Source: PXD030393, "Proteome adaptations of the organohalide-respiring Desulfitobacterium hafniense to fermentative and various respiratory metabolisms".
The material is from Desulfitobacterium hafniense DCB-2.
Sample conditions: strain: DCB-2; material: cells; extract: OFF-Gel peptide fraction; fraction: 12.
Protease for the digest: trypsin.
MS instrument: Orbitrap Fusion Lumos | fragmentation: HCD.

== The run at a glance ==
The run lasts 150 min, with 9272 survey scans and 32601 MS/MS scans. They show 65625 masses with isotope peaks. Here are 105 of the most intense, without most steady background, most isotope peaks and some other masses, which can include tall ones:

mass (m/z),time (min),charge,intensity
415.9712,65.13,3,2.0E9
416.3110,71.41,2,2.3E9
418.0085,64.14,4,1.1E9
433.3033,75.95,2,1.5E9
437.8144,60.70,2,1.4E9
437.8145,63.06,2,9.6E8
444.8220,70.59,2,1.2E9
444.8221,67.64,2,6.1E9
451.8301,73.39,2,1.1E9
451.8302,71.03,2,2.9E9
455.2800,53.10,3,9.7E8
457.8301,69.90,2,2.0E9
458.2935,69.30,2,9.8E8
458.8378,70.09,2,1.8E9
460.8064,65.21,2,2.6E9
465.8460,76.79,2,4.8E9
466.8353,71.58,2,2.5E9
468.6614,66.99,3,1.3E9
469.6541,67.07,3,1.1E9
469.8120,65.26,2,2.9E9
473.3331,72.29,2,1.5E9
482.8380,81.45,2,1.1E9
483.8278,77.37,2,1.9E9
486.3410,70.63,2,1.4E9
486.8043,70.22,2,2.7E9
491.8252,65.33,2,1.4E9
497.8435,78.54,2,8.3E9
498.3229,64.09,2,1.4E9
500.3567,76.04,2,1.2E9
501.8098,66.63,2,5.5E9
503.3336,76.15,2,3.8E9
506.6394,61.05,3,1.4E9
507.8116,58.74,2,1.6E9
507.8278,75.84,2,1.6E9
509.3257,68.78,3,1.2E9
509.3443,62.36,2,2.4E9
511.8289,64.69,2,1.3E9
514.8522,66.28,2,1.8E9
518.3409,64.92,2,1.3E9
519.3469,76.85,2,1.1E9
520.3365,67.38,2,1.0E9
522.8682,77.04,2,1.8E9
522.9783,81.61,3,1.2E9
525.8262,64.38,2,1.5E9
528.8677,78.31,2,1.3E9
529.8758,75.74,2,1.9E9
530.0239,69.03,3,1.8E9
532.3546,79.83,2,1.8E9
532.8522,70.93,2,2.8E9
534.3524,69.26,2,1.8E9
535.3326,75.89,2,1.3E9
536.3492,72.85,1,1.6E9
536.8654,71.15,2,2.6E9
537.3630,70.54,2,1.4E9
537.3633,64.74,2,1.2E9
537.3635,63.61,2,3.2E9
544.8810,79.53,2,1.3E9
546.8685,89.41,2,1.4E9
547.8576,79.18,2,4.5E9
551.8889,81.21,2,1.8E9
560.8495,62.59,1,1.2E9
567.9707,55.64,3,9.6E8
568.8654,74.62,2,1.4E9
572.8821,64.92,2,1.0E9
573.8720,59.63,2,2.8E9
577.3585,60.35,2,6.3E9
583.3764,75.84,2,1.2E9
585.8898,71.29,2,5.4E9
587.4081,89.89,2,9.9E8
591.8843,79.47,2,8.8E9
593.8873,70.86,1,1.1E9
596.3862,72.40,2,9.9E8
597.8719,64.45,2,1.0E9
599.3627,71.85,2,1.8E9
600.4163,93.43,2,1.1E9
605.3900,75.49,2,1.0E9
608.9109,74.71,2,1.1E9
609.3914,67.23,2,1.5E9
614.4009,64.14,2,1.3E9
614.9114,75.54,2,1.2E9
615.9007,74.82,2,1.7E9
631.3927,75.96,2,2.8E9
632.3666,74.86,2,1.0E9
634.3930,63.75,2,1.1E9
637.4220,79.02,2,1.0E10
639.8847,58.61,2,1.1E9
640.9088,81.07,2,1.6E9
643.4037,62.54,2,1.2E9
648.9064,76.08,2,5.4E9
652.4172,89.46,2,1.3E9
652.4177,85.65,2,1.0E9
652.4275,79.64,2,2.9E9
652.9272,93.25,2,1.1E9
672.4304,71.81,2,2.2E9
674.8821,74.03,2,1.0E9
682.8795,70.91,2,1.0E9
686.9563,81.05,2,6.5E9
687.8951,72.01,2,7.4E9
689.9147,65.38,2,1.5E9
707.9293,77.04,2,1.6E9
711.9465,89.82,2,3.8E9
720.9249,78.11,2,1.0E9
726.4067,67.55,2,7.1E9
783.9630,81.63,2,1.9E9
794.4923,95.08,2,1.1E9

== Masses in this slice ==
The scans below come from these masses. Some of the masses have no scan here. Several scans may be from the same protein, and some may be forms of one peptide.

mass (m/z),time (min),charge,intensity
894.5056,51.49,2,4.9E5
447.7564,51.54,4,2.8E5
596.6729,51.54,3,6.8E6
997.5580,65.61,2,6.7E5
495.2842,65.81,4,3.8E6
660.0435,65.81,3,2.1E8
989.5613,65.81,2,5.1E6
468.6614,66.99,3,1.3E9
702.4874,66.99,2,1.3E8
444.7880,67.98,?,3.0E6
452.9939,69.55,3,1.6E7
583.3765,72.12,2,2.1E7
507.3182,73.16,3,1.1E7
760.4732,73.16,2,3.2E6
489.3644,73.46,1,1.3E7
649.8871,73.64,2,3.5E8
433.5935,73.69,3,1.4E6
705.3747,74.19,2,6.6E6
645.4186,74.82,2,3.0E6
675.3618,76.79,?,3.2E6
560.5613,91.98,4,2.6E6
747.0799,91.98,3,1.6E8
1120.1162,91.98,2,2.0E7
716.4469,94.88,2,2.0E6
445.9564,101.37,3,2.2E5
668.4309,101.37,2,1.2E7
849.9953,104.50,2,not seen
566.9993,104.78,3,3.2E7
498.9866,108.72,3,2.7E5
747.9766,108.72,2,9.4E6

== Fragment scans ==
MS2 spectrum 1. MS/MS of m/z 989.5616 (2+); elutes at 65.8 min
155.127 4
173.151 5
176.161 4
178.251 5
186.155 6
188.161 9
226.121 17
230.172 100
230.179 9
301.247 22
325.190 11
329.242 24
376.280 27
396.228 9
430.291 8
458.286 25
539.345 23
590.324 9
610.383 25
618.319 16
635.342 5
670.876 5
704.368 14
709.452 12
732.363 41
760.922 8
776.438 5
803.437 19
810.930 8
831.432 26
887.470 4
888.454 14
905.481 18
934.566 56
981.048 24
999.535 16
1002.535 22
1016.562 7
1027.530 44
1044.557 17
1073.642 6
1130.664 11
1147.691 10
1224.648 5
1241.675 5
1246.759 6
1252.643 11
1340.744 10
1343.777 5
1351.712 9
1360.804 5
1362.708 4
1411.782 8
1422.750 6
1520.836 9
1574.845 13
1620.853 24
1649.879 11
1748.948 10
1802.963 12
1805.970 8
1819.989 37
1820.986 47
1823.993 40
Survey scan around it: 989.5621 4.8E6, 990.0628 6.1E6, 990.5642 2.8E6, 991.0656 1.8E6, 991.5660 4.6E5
Fragment ions:
230.172,whole tag
934.566,y6
1027.530,b7-NH3
732.363,b4
376.280,y1
831.432,b5
458.286,b2
610.383,y3
329.242,b1
981.048,precursor-NH3^2+
539.345,y2
301.247,a1
803.437,a5
226.121,int. PQ
1044.557,b7
618.319,b3
704.368,a4
888.454,b6
709.452,y4
1649.879,y12
1252.643,b9-NH3
325.190,int. PQV
1130.664,y8-NH3
1147.691,y8
1520.836,y11
1351.712,b10-NH3
396.228,int. PQVA
590.324,a3
430.291,a2
760.922,y11^2+
1016.562,a7
1422.750,b11-NH3
1073.642,y7-NH3
1246.759,y9
635.342,b9^2+
1360.804,y10
1343.777,y10-NH3
Match: [+229.1629]-VEC[+57.0215]NVGRPQVAYK[+229.1629] (prob. 0.99)
Source protein: Elongation factor G (fusA, B8G1W3)

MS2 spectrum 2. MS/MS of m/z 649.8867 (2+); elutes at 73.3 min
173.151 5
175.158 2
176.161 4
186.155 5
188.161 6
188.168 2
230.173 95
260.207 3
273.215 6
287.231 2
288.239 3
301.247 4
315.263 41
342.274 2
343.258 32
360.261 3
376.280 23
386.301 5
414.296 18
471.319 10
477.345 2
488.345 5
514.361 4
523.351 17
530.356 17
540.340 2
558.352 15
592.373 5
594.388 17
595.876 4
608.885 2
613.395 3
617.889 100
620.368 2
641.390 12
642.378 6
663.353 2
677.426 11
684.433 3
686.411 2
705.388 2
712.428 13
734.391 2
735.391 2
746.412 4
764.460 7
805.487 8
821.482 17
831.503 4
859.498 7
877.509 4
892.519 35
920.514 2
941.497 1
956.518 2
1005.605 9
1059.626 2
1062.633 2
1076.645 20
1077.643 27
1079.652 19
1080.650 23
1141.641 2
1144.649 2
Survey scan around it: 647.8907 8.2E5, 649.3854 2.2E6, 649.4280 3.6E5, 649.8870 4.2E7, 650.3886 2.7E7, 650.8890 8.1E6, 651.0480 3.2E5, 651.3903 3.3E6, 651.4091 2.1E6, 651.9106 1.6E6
Fragment ions:
617.889,precursor-CH4SO^2+
230.173,whole tag
315.263,a1
892.519,y7-CH4SO
343.258,b1
376.280,y1
414.296,b2
523.351,y2
594.388,y3
821.482,y6-CH4SO
530.356,a4
558.352,b4
712.428,b6-CH4SO
641.390,b5-CH4SO
677.426,y4-CH4SO
471.319,b3
859.498,b7-CH4SO
764.460,y5-CH4SO
386.301,a2
956.518,y7
705.388,b5
540.340,b4-H2O
Match: [+229.1629]-IAGSM[+15.9949]AFK[+229.1629] (prob. 0.99)
Source protein: Elongation factor G (fusA, B8G1W3)

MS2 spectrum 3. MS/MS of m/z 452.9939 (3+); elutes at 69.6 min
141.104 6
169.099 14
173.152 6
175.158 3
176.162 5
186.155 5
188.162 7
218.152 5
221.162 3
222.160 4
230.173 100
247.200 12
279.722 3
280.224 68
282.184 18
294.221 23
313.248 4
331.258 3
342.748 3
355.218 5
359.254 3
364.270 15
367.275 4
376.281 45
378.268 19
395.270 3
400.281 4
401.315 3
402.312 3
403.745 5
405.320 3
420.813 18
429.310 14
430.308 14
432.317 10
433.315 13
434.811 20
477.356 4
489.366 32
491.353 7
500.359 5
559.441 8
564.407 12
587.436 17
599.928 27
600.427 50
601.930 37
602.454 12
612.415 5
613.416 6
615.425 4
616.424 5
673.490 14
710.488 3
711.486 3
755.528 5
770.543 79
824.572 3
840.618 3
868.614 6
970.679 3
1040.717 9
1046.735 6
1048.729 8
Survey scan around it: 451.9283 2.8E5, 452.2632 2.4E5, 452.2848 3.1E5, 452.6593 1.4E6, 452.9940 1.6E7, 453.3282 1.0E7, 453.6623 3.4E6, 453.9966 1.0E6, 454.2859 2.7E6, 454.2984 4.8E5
Fragment ions: nothing assigned
Match: no confident match

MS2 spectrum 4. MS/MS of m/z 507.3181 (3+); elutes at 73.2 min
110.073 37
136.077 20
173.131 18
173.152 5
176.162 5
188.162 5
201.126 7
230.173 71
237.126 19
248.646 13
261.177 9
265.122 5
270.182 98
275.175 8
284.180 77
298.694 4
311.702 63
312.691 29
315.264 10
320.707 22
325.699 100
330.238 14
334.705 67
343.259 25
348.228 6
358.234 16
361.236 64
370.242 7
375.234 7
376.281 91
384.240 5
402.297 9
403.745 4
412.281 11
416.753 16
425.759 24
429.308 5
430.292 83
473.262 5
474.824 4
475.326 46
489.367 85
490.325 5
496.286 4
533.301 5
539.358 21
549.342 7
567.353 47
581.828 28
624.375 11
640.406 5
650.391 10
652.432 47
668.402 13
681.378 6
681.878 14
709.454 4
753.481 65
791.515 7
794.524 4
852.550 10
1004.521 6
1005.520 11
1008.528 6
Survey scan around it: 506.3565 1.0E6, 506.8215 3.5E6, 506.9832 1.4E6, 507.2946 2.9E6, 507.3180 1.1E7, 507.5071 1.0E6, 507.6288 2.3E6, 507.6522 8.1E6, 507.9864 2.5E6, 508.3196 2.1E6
Fragment ions:
325.699,b4-H2O^2+
376.281,y1
489.367,y2
430.292,b2
284.180,b3^2+
230.173,whole tag
334.705,b4^2+
753.481,y4
567.353,b3
652.432,y3
110.073,immonium H
343.259,b1
425.759,b6-H2O^2+
539.358,a3
136.077,immonium Y
237.126,int. TY-CO
173.131,int. TV-CO
668.402,b4
412.281,b2-H2O
852.550,y5
650.391,b4-H2O
315.264,a1
402.297,a2
275.175,b3-H2O^2+
201.126,int. TV
549.342,b3-H2O
375.234,b5-H2O^2+
640.406,a4
384.240,b5^2+
265.122,int. TY
Match: [+229.1629]-LSHTVTYLK[+229.1629] (prob. 0.99)
Source protein: Uncharacterized protein (Dhaf_0658, B8FVT7)

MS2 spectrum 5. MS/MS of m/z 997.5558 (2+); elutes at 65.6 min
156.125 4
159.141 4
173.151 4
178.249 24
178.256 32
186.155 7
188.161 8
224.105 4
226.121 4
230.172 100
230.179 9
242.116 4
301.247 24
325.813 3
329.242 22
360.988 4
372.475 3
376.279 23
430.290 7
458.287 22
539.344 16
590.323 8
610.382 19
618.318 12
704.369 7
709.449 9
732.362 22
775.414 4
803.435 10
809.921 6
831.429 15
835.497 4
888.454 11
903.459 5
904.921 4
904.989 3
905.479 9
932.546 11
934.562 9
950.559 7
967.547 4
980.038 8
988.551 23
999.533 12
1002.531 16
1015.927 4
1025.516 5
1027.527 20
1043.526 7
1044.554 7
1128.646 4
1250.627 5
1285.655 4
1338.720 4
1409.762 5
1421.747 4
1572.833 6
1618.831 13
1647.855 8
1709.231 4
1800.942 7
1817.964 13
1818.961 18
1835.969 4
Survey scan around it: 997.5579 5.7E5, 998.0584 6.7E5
Relative to scan 1, the neutral mass is about 15.99 Da heavier. Shared peaks include scan 1's b4, b5, b6, b7, y1, y2, y3 and y4. Shifted by that mass: that scan's y6 to 950.559.
Fragment ions:
230.172,whole tag
301.247,a1
988.551,precursor-H2O^2+
376.279,y1
732.362,b4
329.242,b1
458.287,b2
1027.527,b7-NH3
610.382,y3
539.344,y2
831.429,b5
1618.831,b12
618.318,b3
888.454,b6
803.435,a5
709.449,y4
1647.855,y12-H2O
590.323,a3
430.290,a2
1044.554,b7
704.369,a4
950.559,y6
809.921,b12^2+
1285.655,b9
242.116,int. P[+15.9949]Q
Match: [+229.1629]-VEC[+57.0215]NVGRP[+15.9949]QVAYK[+229.1629] (prob. 0.75)
Source protein: Elongation factor G (fusA, B8G1W3), if the peptide is right

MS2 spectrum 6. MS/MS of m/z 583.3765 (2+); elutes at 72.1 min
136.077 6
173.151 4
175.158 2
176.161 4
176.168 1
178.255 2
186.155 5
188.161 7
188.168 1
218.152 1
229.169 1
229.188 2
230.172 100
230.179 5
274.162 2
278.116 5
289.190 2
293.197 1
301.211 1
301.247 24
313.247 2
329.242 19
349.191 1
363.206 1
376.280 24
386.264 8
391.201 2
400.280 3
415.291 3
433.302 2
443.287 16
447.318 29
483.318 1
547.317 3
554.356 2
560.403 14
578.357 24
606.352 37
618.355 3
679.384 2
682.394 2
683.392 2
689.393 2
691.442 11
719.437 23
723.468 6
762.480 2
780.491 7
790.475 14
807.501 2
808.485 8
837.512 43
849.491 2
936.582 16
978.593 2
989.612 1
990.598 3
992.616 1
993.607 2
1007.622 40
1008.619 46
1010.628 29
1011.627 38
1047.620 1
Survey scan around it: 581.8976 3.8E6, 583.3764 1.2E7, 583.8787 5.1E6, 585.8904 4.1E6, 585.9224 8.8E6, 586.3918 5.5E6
Fragment ions:
230.172,whole tag
837.512,y6
606.352,b4
447.318,y2
301.247,a1
578.357,a4
376.280,y1
719.437,b5
329.242,b1
443.287,b3
560.403,y3
790.475,b6
691.442,a5
386.264,b2
780.491,y5
136.077,immonium Y
723.468,y4
278.116,int. GGY
415.291,a3
391.201,int. GGYI
762.480,a6
Match: [+229.1629]-VGGYIAK[+229.1629] (prob. 0.99)
Source protein: DNA ligase (ligA, B8FP44)

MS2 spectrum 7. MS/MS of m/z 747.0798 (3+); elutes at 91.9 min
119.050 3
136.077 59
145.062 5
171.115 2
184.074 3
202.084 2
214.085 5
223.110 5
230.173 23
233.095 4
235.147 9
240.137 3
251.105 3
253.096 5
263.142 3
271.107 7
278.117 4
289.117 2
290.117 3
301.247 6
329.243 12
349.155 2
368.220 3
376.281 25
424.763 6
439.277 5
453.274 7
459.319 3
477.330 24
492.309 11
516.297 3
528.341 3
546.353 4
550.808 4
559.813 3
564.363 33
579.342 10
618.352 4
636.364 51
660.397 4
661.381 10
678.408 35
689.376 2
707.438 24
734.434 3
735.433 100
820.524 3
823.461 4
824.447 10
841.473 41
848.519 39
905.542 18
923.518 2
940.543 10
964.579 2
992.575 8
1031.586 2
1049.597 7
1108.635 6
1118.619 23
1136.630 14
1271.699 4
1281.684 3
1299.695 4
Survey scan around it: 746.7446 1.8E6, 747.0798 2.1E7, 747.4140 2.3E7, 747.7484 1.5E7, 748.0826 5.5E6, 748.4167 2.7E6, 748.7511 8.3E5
Fragment ions:
735.433,b5
136.077,immonium Y
636.364,b4
841.473,y5
848.519,b6
678.408,y4
564.363,y3
376.281,y1
477.330,y2
707.438,a5
1118.619,b10-H2O
230.173,whole tag
905.542,b7
1136.630,b10
329.243,b1
492.309,b2
579.342,b3
940.543,y6
824.447,y5-NH3
661.381,y4-NH3
235.147,int. YV-CO
992.575,b8
1049.597,b9
301.247,a1
1108.635,a10
223.110,int. YS-CO
145.062,int. SG
546.353,y3-H2O
660.397,y4-H2O
1299.695,b11
618.352,b4-H2O
278.117,int. YN
1271.699,a11
233.095,int. YS-H2O
823.461,y5-H2O
184.074,int. NS-H2O
820.524,a6
263.142,int. YV
251.105,int. YS
1281.684,b11-H2O
459.319,y2-H2O
964.579,a8
202.084,int. NS
923.518,y6-NH3
1031.586,b9-H2O
171.115,int. LG
289.117,int. GSGS
Match: [+229.1629]-VYSGVLGSGSYVYNSTK[+229.1629] (prob. 0.99)
Source protein: Elongation factor G (fusA, B8G1W3)

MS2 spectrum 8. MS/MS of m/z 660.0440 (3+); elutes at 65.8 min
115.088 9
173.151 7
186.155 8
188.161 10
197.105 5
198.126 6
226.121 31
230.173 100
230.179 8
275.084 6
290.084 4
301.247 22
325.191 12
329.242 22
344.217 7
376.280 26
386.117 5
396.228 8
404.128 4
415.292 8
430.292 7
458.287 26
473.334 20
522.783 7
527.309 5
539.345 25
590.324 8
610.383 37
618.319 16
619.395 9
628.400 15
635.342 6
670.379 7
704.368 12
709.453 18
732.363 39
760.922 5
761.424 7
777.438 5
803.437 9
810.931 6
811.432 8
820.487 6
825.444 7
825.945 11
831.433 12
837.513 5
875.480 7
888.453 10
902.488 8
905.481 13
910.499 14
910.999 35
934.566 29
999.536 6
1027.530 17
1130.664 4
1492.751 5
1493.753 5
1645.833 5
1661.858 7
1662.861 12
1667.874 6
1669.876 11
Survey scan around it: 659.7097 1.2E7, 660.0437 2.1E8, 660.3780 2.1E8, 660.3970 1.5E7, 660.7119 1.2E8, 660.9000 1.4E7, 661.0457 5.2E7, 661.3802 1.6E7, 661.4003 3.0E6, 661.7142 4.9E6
The same neutral mass as scan 1, in a different charge state and at about the same time. Recurring here: that scan's b6, b9^2+, y1, y2, y3, y4, y6 and y11^2+.
Fragment ions:
230.173,whole tag
732.363,b4
610.383,y3
226.121,int. PQ
934.566,y6
458.287,b2
376.280,y1
539.345,y2
329.242,b1
301.247,a1
709.453,y4
1027.530,b7-NH3
618.319,b3
325.191,int. PQV
831.433,b5
704.368,a4
825.945,y12^2+ 13C
888.453,b6
803.437,a5
396.228,int. PQVA
590.324,a3
761.424,y11^2+ 13C
522.783,b7^2+
430.292,a2
825.444,y12^2+
275.084,int. C[+57.0215]N
198.126,int. PQ-CO
635.342,b9^2+
820.487,y5-NH3
386.117,int. EC[+57.0215]N-H2O
837.513,y5
760.922,y11^2+
290.084,int. EC[+57.0215]
1130.664,y8-NH3
404.128,int. EC[+57.0215]N
Match: [+229.1629]-VEC[+57.0215]NVGRPQVAYK[+229.1629] (prob. 0.99)
Source protein: Elongation factor G (fusA, B8G1W3)

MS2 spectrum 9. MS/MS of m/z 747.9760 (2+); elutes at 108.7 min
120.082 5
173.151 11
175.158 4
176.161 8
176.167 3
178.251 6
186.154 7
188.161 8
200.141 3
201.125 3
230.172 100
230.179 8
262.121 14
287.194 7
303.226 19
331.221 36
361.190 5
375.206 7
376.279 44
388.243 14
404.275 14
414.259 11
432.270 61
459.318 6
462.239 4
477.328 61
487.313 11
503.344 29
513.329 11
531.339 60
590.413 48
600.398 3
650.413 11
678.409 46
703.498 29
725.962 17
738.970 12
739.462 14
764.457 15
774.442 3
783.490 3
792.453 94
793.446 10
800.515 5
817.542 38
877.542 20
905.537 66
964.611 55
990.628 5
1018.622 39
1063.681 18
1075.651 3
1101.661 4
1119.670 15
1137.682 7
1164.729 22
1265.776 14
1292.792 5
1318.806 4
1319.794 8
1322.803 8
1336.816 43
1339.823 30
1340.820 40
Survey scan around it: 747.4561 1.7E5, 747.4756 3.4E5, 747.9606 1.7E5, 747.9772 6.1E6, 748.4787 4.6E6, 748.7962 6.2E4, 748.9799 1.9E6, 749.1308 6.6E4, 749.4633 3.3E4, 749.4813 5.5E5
Fragment ions:
230.172,whole tag
792.453,b5
905.537,b6
477.328,y2
432.270,b2
531.339,b3
964.611,y6
590.413,y3
678.409,b4
376.279,y1
1018.622,b7
817.542,y5
331.221,b1
503.344,a3
703.498,y4
1164.729,y8
877.542,a6
303.226,a1
1063.681,y7
764.457,a5
1119.670,b8
739.462,precursor-NH3^2+
262.121,int. FN
404.275,a2
738.970,precursor-H2O^2+
650.413,a4
513.329,b3-H2O
414.259,b2-H2O
375.206,int. FNL
459.318,y2-H2O
800.515,y5-NH3
990.628,a7
361.190,int. VFN
120.082,immonium F
1101.661,b8-H2O
462.239,int. TVFN
774.442,b5-H2O
201.125,int. TV
Match: [+229.1629]-TTVFNLLTK[+229.1629] (prob. 0.99)
Source protein: ABC transporter related (Dhaf_4923, B8G0I1)

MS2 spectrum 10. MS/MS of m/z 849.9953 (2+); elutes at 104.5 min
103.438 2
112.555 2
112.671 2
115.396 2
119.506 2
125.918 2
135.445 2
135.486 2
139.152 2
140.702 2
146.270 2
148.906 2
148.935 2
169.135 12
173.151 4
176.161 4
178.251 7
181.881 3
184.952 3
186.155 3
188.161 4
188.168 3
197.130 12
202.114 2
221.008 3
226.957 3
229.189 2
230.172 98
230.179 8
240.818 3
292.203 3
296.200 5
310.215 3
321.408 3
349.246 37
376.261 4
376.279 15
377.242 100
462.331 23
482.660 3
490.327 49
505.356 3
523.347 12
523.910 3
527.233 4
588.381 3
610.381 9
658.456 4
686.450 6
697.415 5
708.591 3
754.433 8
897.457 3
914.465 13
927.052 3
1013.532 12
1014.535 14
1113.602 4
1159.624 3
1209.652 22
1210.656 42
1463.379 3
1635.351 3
Fragment ions:
377.242,b1
230.172,whole tag
490.327,b2
349.246,a1
462.331,a2
1209.652,y9
376.279,y1
1014.535,y7 13C
914.465,y6
197.130,int. PV
523.347,y2
1013.532,y7
169.135,int. PV-CO
610.381,y3
754.433,y5
686.450,b4
697.415,y4
296.200,int. PVV
658.456,a4
310.215,int. IPV
Match: [+229.1629]-FIPVVC[+57.0215]GSSFK[+229.1629] (prob. 0.99)
Source protein: Elongation factor G (fusA, B8G1W3)

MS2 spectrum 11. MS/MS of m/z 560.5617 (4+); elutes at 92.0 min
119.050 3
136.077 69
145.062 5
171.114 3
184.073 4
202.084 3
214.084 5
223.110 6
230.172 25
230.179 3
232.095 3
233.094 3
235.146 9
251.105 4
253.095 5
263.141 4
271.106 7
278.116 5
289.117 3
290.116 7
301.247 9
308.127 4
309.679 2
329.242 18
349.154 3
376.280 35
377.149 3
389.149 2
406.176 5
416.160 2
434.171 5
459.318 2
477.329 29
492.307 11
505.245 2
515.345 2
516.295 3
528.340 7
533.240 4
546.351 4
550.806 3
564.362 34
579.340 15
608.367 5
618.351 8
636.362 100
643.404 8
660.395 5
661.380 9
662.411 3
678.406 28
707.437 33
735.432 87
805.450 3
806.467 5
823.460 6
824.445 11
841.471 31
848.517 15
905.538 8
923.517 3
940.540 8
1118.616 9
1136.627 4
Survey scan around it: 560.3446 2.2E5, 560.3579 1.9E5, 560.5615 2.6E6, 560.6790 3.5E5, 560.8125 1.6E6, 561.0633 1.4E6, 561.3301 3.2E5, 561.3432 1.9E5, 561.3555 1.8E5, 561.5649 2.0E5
The same neutral mass as scan 7, at another charge and at about the same time. The peaks in common include that scan's b7, b10, y1, y2, y3, y4, y5 and y6.
Fragment ions:
636.362,b4
735.432,b5
136.077,immonium Y
376.280,y1
564.362,y3
707.437,a5
841.471,y5
477.329,y2
678.406,y4
230.172,whole tag
329.242,b1
579.340,b3
848.517,b6
824.445,y5-NH3
492.307,b2
1118.616,b10-H2O
235.146,int. YV-CO
301.247,a1
661.380,y4-NH3
618.351,b4-H2O
940.540,y6
905.538,b7
290.116,int. YSG-H2O
823.460,y5-H2O
223.110,int. YS-CO
214.084,int. SGS-H2O
608.367,a4
145.062,int. SG
278.116,int. YN
660.395,y4-H2O
263.141,int. YV
184.073,int. NS-H2O
251.105,int. YS
1136.627,b10
546.351,y3-H2O
308.127,int. YSG
171.114,int. LG
232.095,int. SGS
233.094,int. YS-H2O
289.117,int. GSGS
202.084,int. NS
923.517,y6-NH3
459.318,y2-H2O
Match: [+229.1629]-VYSGVLGSGSYVYNSTK[+229.1629] (prob. 0.99)
Source protein: Elongation factor G (fusA, B8G1W3)

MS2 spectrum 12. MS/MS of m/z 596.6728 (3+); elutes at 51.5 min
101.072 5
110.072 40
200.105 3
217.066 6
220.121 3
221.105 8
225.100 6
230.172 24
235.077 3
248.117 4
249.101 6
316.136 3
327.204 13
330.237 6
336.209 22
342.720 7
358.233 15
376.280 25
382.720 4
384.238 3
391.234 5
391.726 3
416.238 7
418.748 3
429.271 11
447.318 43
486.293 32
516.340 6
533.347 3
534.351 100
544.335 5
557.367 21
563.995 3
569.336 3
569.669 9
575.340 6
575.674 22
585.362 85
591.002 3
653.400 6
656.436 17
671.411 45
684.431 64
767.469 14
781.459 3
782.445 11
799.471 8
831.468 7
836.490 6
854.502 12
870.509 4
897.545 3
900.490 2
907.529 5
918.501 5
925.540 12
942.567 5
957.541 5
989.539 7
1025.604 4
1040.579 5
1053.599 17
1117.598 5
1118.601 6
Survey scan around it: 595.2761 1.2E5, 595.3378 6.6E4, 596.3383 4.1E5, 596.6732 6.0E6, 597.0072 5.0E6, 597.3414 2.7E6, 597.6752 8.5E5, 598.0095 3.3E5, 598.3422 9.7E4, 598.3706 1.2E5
Fragment ions:
534.351,y3
585.362,b4
684.431,b5
671.411,y4
447.318,y2
110.072,immonium H
486.293,b3
376.280,y1
230.172,whole tag
336.209,y4^2+
557.367,a4
656.436,a5
1053.599,b9-CH4SO
358.233,b1
767.469,b6-CH4SO
327.204,y4-H2O^2+
854.502,b7-CH4SO
925.540,b8-CH4SO
782.445,y5-NH3
429.271,b2
799.471,y5
989.539,b8
831.468,b6
225.100,int. HS
330.237,a1
1118.601,b9 13C
217.066,int. M[+15.9949]S-H2O
653.400,y4-H2O
575.340,precursor-CH4SO^3+
516.340,y3-H2O
918.501,b7
1117.598,b9
957.541,y7
1040.579,y8-CH4SO
391.234,y5-H2O^2+
101.072,immonium Q
870.509,y6
235.077,int. M[+15.9949]S
781.459,y5-H2O
391.726,y5-NH3^2+
591.002,precursor-NH3^3+
200.105,int. AQ
900.490,b7-H2O
Match: [+229.1629]-QAGVVM[+15.9949]SAQHSAK[+229.1629] (prob. 0.99)
Source protein: DNA ligase (ligA, B8FP44)

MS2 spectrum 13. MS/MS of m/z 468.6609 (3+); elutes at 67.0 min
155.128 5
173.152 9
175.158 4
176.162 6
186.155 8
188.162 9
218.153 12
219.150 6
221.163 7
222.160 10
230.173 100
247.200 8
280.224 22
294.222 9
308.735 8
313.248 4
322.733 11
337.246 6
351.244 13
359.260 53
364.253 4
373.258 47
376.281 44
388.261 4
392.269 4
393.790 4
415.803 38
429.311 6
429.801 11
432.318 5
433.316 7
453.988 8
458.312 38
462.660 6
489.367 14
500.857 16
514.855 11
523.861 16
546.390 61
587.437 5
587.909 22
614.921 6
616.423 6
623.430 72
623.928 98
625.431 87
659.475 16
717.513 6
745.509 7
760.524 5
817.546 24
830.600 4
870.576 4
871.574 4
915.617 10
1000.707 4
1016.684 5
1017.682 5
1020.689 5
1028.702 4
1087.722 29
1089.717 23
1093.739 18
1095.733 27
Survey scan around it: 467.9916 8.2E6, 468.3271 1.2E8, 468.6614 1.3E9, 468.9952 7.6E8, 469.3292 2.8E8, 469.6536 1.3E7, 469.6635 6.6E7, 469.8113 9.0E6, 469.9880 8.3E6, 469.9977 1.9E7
Fragment ions:
230.173,whole tag
546.390,y3
373.258,b3^2+
376.281,y1
458.312,b5^2+
817.546,y6
659.475,y4
489.367,y2
429.801,b4^2+
514.855,b6^2+
322.733,b2^2+
915.617,b5
294.222,b1^2+
745.509,b3
717.513,a3
462.660,precursor-H2O^3+
587.437,b1
760.524,y5
1028.702,b6
364.253,b3-H2O^2+
1000.707,a6
Match: [+229.1629]-K[+229.1629]GTIGLK[+229.1629] (prob. 0.99)
Source protein: Elongation factor G (fusA, B8G1W3)

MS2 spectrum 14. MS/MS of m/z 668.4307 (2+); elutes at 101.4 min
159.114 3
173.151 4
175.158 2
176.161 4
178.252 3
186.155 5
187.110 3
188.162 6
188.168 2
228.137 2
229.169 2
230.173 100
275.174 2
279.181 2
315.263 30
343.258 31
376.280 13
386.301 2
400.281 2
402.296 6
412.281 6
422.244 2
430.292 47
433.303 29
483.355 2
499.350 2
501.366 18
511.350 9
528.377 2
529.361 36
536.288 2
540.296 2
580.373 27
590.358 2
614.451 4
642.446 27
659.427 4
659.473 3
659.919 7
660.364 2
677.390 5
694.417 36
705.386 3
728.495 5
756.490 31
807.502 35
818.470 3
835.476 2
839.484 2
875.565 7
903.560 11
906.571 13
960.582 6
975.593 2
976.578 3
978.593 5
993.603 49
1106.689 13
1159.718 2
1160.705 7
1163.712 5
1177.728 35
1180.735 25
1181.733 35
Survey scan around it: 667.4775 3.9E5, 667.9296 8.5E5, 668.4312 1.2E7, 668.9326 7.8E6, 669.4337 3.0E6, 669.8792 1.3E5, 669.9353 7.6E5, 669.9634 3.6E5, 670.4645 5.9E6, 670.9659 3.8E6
Fragment ions:
230.173,whole tag
993.603,y7
430.292,b2
529.361,b3
694.417,y4
807.502,y5
343.258,b1
756.490,b5
315.263,a1
433.303,y2
580.373,y3
642.446,b4
501.366,a3
906.571,y6
376.280,y1
903.560,b6
511.350,b3-H2O
659.919,precursor-NH3^2+
875.565,a6
412.281,b2-H2O
960.582,b7
402.296,a2
677.390,y4-NH3
728.495,a5
614.451,a4
659.427,precursor-H2O^2+
976.578,y7-NH3
159.114,int. SV-CO
187.110,int. SV
975.593,y7-H2O
228.137,int. LN
Match: [+229.1629]-ISVLNFGK[+229.1629] (prob. 0.99)
Source protein: ABC transporter related (Dhaf_4923, B8G0I1)

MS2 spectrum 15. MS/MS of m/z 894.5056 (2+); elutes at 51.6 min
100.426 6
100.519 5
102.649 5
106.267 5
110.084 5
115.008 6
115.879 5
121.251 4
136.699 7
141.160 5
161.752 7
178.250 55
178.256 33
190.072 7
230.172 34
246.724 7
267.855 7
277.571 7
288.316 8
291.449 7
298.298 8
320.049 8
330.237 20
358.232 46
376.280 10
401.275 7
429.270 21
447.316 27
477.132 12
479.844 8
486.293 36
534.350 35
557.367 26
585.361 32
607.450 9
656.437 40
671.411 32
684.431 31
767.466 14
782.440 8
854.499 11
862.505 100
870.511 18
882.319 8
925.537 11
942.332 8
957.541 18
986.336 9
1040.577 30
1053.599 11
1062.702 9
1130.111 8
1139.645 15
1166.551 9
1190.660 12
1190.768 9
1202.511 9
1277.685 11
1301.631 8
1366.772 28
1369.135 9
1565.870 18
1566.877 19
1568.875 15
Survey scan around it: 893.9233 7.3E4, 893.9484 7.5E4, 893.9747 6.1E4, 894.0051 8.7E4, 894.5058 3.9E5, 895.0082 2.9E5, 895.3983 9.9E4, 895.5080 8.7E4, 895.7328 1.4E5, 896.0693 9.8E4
The same neutral mass as scan 12, in a different charge state and at about the same time. The peaks in common include scan 12's b4, b5, y1, y2, y3, y4, y6 and y7.
Fragment ions:
862.505,precursor-CH4SO^2+
358.232,b1
656.437,a5
486.293,b3
534.350,y3
230.172,whole tag
671.411,y4
585.361,b4
684.431,b5
1040.577,y8-CH4SO
1366.772,y12-CH4SO
447.316,y2
557.367,a4
429.270,b2
330.237,a1
957.541,y7
870.511,y6
1139.645,y9-CH4SO
767.466,b6-CH4SO
1190.660,b10-CH4SO
854.499,b7-CH4SO
925.537,b8-CH4SO
1277.685,b11-CH4SO
1053.599,b9-CH4SO
376.280,y1
782.440,y5-NH3
401.275,a2
Match: [+229.1629]-QAGVVM[+15.9949]SAQHSAK[+229.1629] (prob. 0.99)
Source protein: DNA ligase (ligA, B8FP44)

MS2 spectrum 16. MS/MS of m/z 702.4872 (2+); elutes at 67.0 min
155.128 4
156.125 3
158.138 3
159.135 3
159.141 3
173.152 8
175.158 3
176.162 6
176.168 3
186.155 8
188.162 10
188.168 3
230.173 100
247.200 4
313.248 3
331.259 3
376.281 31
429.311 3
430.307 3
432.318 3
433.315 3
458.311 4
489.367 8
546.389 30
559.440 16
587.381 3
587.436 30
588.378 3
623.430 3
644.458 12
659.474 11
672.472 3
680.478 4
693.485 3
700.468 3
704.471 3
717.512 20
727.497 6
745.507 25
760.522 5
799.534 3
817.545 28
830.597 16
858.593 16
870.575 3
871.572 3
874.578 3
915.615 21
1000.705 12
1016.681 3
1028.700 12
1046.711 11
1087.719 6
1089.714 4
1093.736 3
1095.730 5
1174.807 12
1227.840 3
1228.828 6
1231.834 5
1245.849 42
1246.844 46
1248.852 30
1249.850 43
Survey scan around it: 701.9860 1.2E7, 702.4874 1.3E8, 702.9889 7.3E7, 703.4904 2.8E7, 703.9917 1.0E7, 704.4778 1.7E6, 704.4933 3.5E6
Same neutral mass as scan 13, in a different charge state and at about the same time. Shared peaks include that scan's b5^2+, b6, y1, y2, y3, y4, y5 and y6.
Fragment ions:
230.173,whole tag
376.281,y1
546.389,y3
587.436,b1
817.545,y6
745.507,b3
915.615,b5
717.512,a3
559.440,a1
858.593,b4
830.597,a4
1000.705,a6
644.458,b2
1028.700,b6
659.474,y4
489.367,y2
727.497,b3-H2O
760.522,y5
458.311,b5^2+
693.485,precursor-H2O^2+
799.534,y6-H2O
Match: [+229.1629]-K[+229.1629]GTIGLK[+229.1629] (prob. 0.99)
Source protein: Elongation factor G (fusA, B8G1W3)

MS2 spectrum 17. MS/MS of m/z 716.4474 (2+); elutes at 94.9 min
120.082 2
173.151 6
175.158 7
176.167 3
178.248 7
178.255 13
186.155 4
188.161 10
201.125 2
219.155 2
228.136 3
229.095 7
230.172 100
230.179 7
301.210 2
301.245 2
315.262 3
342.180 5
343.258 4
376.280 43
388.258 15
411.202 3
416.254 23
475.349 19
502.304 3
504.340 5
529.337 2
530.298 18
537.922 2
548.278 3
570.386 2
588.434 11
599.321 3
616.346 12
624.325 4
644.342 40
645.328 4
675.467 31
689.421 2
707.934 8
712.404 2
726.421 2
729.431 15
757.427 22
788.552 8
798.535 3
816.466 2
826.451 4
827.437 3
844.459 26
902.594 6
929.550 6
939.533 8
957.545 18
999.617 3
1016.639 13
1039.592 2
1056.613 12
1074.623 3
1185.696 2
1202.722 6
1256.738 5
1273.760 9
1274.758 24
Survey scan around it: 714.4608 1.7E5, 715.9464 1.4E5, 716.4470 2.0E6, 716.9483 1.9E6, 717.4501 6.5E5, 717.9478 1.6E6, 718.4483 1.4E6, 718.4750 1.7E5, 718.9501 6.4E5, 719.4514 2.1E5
Fragment ions:
230.172,whole tag
376.280,y1
644.342,b3
675.467,y4
844.459,b5
416.254,b1
757.427,b4
475.349,y2
530.298,b2
957.545,b6
729.431,a4
388.258,a1
1016.639,y7
616.346,a3
1056.613,b7
588.434,y3
707.934,precursor-NH3^2+
939.533,b6-H2O
788.552,y5
229.095,int. NN
902.594,y6
929.550,a6
342.180,int. NNI
826.451,b5-H2O
827.437,b5-NH3
999.617,y7-NH3
502.304,a2
228.136,int. NI
1039.592,b7-NH3
816.466,a5
201.125,int. IS
Match: [+229.1629]-WNNISLVK[+229.1629] (prob. 0.99)
Source protein: Serine/threonine transporter SstT (sstT, Q24XD0)

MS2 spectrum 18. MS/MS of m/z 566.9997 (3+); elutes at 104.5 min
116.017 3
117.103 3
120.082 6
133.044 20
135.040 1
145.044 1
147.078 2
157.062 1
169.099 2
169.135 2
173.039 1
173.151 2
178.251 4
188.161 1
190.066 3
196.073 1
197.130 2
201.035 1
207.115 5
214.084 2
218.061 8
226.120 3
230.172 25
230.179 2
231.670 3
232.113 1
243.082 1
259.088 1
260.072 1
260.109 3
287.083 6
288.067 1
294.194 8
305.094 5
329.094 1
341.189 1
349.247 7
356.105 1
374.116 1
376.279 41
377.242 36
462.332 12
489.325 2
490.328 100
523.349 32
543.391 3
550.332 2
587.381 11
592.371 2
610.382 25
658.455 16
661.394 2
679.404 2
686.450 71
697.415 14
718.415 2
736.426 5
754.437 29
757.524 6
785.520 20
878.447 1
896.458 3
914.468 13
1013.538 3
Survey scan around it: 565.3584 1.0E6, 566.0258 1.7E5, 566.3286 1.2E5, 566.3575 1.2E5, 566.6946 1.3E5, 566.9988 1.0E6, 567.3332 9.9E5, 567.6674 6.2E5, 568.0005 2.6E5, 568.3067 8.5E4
Same neutral mass as scan 10, at another charge and at about the same time. The peaks in common include that scan's b4, y1, y2, y3, y4, y5, y6 and y7.
Fragment ions:
490.328,b2
686.450,b4
376.279,y1
377.242,b1
523.349,y2
754.437,y5
230.172,whole tag
610.382,y3
133.044,immonium C(cam)
785.520,b5
658.455,a4
697.415,y4
914.468,y6
462.332,a2
587.381,b3
218.061,int. C[+57.0215]G
349.247,a1
120.082,immonium F
757.524,a5
287.083,int. C[+57.0215]GS-H2O
305.094,int. C[+57.0215]GS
736.426,y5-H2O
190.066,int. C[+57.0215]G-CO
896.458,y6-H2O
260.109,int. VC[+57.0215]
1013.538,y7
169.135,int. PV-CO
592.371,y3-H2O
679.404,y4-H2O
197.130,int. PV
232.113,int. VC[+57.0215]-CO
Match: [+229.1629]-FIPVVC[+57.0215]GSSFK[+229.1629] (prob. 0.99)
Source protein: Elongation factor G (fusA, B8G1W3)

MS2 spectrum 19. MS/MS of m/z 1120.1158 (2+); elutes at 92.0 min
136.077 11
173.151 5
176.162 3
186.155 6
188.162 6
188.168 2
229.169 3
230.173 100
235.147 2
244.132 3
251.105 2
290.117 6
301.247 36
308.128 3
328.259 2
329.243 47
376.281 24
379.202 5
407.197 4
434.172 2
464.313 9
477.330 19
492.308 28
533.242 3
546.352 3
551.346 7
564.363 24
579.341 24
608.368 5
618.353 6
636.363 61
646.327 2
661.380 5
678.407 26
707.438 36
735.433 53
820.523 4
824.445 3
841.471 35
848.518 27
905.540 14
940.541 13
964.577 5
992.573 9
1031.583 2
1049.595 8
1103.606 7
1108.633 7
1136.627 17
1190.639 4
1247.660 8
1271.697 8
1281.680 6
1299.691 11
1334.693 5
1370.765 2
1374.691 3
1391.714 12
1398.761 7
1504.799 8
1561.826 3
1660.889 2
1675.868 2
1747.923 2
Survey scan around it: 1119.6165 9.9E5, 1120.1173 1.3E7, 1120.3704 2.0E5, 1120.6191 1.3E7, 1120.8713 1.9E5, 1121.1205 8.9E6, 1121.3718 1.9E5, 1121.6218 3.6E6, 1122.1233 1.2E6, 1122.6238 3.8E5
Same neutral mass as scan 7, in a different charge state and at about the same time. Recurring here: scan 7's b10, b11, y1, y2, y3, y4, y5 and y6.
Fragment ions:
230.173,whole tag
636.363,b4
735.433,b5
329.243,b1
707.438,a5
301.247,a1
841.471,y5
492.308,b2
848.518,b6
678.407,y4
579.341,b3
376.281,y1
564.363,y3
477.330,y2
1136.627,b10
905.540,b7
940.541,y6
1391.714,y11
1299.691,b11
136.077,immonium Y
992.573,b8
464.313,a2
1271.697,a11
1504.799,y12
1247.660,y9
1049.595,b9
1398.761,b12
1108.633,a10
551.346,a3
1103.606,y7
1281.680,b11-H2O
290.117,int. YSG-H2O
618.353,b4-H2O
608.368,a4
661.380,y4-NH3
1334.693,y10
964.577,a8
820.523,a6
407.197,int. YSGV
1190.639,y8
308.128,int. YSG
824.445,y5-NH3
546.352,y3-H2O
1561.826,b13
1374.691,y11-NH3
244.132,int. SGV
1370.765,a12
251.105,int. YS
1747.923,y15
1675.868,b14
1031.583,b9-H2O
1660.889,y14
Match: [+229.1629]-VYSGVLGSGSYVYNSTK[+229.1629] (prob. 0.99)
Source protein: Elongation factor G (fusA, B8G1W3)

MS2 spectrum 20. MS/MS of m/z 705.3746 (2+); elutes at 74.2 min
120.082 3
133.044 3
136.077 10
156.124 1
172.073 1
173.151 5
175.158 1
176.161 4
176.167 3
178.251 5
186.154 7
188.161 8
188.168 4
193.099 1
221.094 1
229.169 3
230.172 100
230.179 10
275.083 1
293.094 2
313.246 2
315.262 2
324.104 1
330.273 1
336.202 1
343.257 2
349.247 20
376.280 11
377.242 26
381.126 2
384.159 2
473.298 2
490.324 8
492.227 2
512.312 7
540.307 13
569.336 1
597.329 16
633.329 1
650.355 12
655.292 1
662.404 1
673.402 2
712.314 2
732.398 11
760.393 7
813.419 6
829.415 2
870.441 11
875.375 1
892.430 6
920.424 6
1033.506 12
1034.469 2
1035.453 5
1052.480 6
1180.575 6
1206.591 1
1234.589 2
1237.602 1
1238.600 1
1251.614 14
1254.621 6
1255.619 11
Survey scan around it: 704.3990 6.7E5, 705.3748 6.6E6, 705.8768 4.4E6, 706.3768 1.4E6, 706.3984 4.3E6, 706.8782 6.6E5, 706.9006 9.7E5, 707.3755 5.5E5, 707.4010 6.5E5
Fragment ions:
230.172,whole tag
377.242,b1
349.247,a1
597.329,b3
540.307,b2
1033.506,y6
650.355,y3
870.441,y5
376.280,y1
732.398,a4
136.077,immonium Y
490.324,y2
760.393,b4
512.312,a2
920.424,b5
892.430,a5
813.419,y4
120.082,immonium F
133.044,immonium C(cam)
473.298,y2-NH3
1034.469,b6
381.126,int. GYC[+57.0215]
384.159,int. YGY
275.083,int. C[+57.0215]N
221.094,int. YG
193.099,int. YG-CO
633.329,y3-NH3
569.336,a3
324.104,int. YC[+57.0215]
Match: [+229.1629]-FYGYC[+57.0215]NK[+229.1629] (prob. 0.99)
Source protein: Ferric uptake regulator, Fur family (Dhaf_2982, B8FYT2)

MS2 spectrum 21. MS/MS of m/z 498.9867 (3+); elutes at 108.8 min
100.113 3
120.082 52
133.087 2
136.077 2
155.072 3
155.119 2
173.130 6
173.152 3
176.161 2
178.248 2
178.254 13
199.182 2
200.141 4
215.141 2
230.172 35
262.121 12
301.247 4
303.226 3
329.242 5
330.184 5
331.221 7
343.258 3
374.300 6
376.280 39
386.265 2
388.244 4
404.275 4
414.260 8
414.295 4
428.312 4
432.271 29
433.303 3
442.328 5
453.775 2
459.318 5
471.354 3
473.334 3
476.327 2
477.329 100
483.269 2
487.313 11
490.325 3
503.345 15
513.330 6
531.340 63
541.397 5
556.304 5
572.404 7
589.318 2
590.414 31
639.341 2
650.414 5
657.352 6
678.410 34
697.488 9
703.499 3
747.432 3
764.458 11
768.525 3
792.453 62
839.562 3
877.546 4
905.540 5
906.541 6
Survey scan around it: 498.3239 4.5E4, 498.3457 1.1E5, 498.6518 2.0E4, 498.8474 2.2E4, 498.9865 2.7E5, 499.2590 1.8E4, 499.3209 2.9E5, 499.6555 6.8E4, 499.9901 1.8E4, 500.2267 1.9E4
The same neutral mass as scan 9, at another charge and at about the same time. The peaks in common include that scan's b3, b4, b5, b6, y1, y2, y3 and y4.
Fragment ions:
477.329,y2
531.340,b3
792.453,b5
120.082,immonium F
376.280,y1
230.172,whole tag
678.410,b4
590.414,y3
432.271,b2
503.345,a3
262.121,int. FN
764.458,a5
414.260,b2-H2O
572.404,y3-H2O
331.221,b1
513.330,b3-H2O
650.414,a4
905.540,b6
459.318,y2-H2O
877.546,a6
404.275,a2
703.499,y4
303.226,a1
215.141,int. LT
Match: [+229.1629]-TTVFNLLTK[+229.1629] (prob. 0.99)
Source protein: ABC transporter related (Dhaf_4923, B8G0I1)

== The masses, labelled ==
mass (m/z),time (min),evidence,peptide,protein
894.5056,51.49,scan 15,[+229.1629]-QAGVVM[+15.9949]SAQHSAK[+229.1629],ligA
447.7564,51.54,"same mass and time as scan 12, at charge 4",[+229.1629]-QAGVVM[+15.9949]SAQHSAK[+229.1629],ligA
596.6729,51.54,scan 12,[+229.1629]-QAGVVM[+15.9949]SAQHSAK[+229.1629],ligA
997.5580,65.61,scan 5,[+229.1629]-VEC[+57.0215]NVGRP[+15.9949]QVAYK[+229.1629] (uncertain),"fusA, if the peptide is right"
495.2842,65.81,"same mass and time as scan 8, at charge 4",[+229.1629]-VEC[+57.0215]NVGRPQVAYK[+229.1629],fusA
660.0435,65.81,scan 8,[+229.1629]-VEC[+57.0215]NVGRPQVAYK[+229.1629],fusA
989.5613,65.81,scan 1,[+229.1629]-VEC[+57.0215]NVGRPQVAYK[+229.1629],fusA
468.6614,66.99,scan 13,[+229.1629]-K[+229.1629]GTIGLK[+229.1629],fusA
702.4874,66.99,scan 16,[+229.1629]-K[+229.1629]GTIGLK[+229.1629],fusA
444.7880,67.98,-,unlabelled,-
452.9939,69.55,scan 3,unlabelled,-
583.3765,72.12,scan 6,[+229.1629]-VGGYIAK[+229.1629],ligA
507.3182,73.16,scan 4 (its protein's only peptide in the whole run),[+229.1629]-LSHTVTYLK[+229.1629],Uncharacterized protein (B8FVT7) (rests on one peptide)
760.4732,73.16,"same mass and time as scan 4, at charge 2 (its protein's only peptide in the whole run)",[+229.1629]-LSHTVTYLK[+229.1629],Uncharacterized protein (B8FVT7) (rests on one peptide)
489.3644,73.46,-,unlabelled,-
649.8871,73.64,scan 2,[+229.1629]-IAGSM[+15.9949]AFK[+229.1629],fusA
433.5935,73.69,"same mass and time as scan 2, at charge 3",[+229.1629]-IAGSM[+15.9949]AFK[+229.1629],fusA
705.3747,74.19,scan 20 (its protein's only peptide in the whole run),[+229.1629]-FYGYC[+57.0215]NK[+229.1629],"Ferric uptake regulator, Fur family (B8FYT2) (rests on one peptide)"
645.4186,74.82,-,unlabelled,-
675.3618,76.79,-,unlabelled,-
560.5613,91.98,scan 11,[+229.1629]-VYSGVLGSGSYVYNSTK[+229.1629],fusA
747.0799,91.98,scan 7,[+229.1629]-VYSGVLGSGSYVYNSTK[+229.1629],fusA
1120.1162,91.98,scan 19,[+229.1629]-VYSGVLGSGSYVYNSTK[+229.1629],fusA
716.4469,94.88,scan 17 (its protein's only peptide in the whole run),[+229.1629]-WNNISLVK[+229.1629],sstT (rests on one peptide)
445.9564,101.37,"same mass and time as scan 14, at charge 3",[+229.1629]-ISVLNFGK[+229.1629],ABC transporter related (B8G0I1)
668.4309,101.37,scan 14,[+229.1629]-ISVLNFGK[+229.1629],ABC transporter related (B8G0I1)
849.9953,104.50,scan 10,[+229.1629]-FIPVVC[+57.0215]GSSFK[+229.1629],fusA
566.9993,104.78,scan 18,[+229.1629]-FIPVVC[+57.0215]GSSFK[+229.1629],fusA
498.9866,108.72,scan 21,[+229.1629]-TTVFNLLTK[+229.1629],ABC transporter related (B8G0I1)
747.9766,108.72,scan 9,[+229.1629]-TTVFNLLTK[+229.1629],ABC transporter related (B8G0I1)

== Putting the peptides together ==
- Scans 1, 2, 7, 8, 10, 11, 13, 16, 18 and 19: 5 peptides of Elongation factor G (fusA, B8G1W3). These scans cover residues 246-263, 329-345, 470-482 and 582-589 of its 692 residues. Scan 5 may belong here too.
- Scans 6, 12 and 15: 2 peptides of DNA ligase (ligA, B8FP44). These scans cover residues 62-68 and 571-583 of its 659 residues.
- Scans 9, 14 and 21: 2 peptides of ABC transporter related (Dhaf_4923, B8G0I1). These scans cover residues 51-59 and 230-237 of its 264 residues.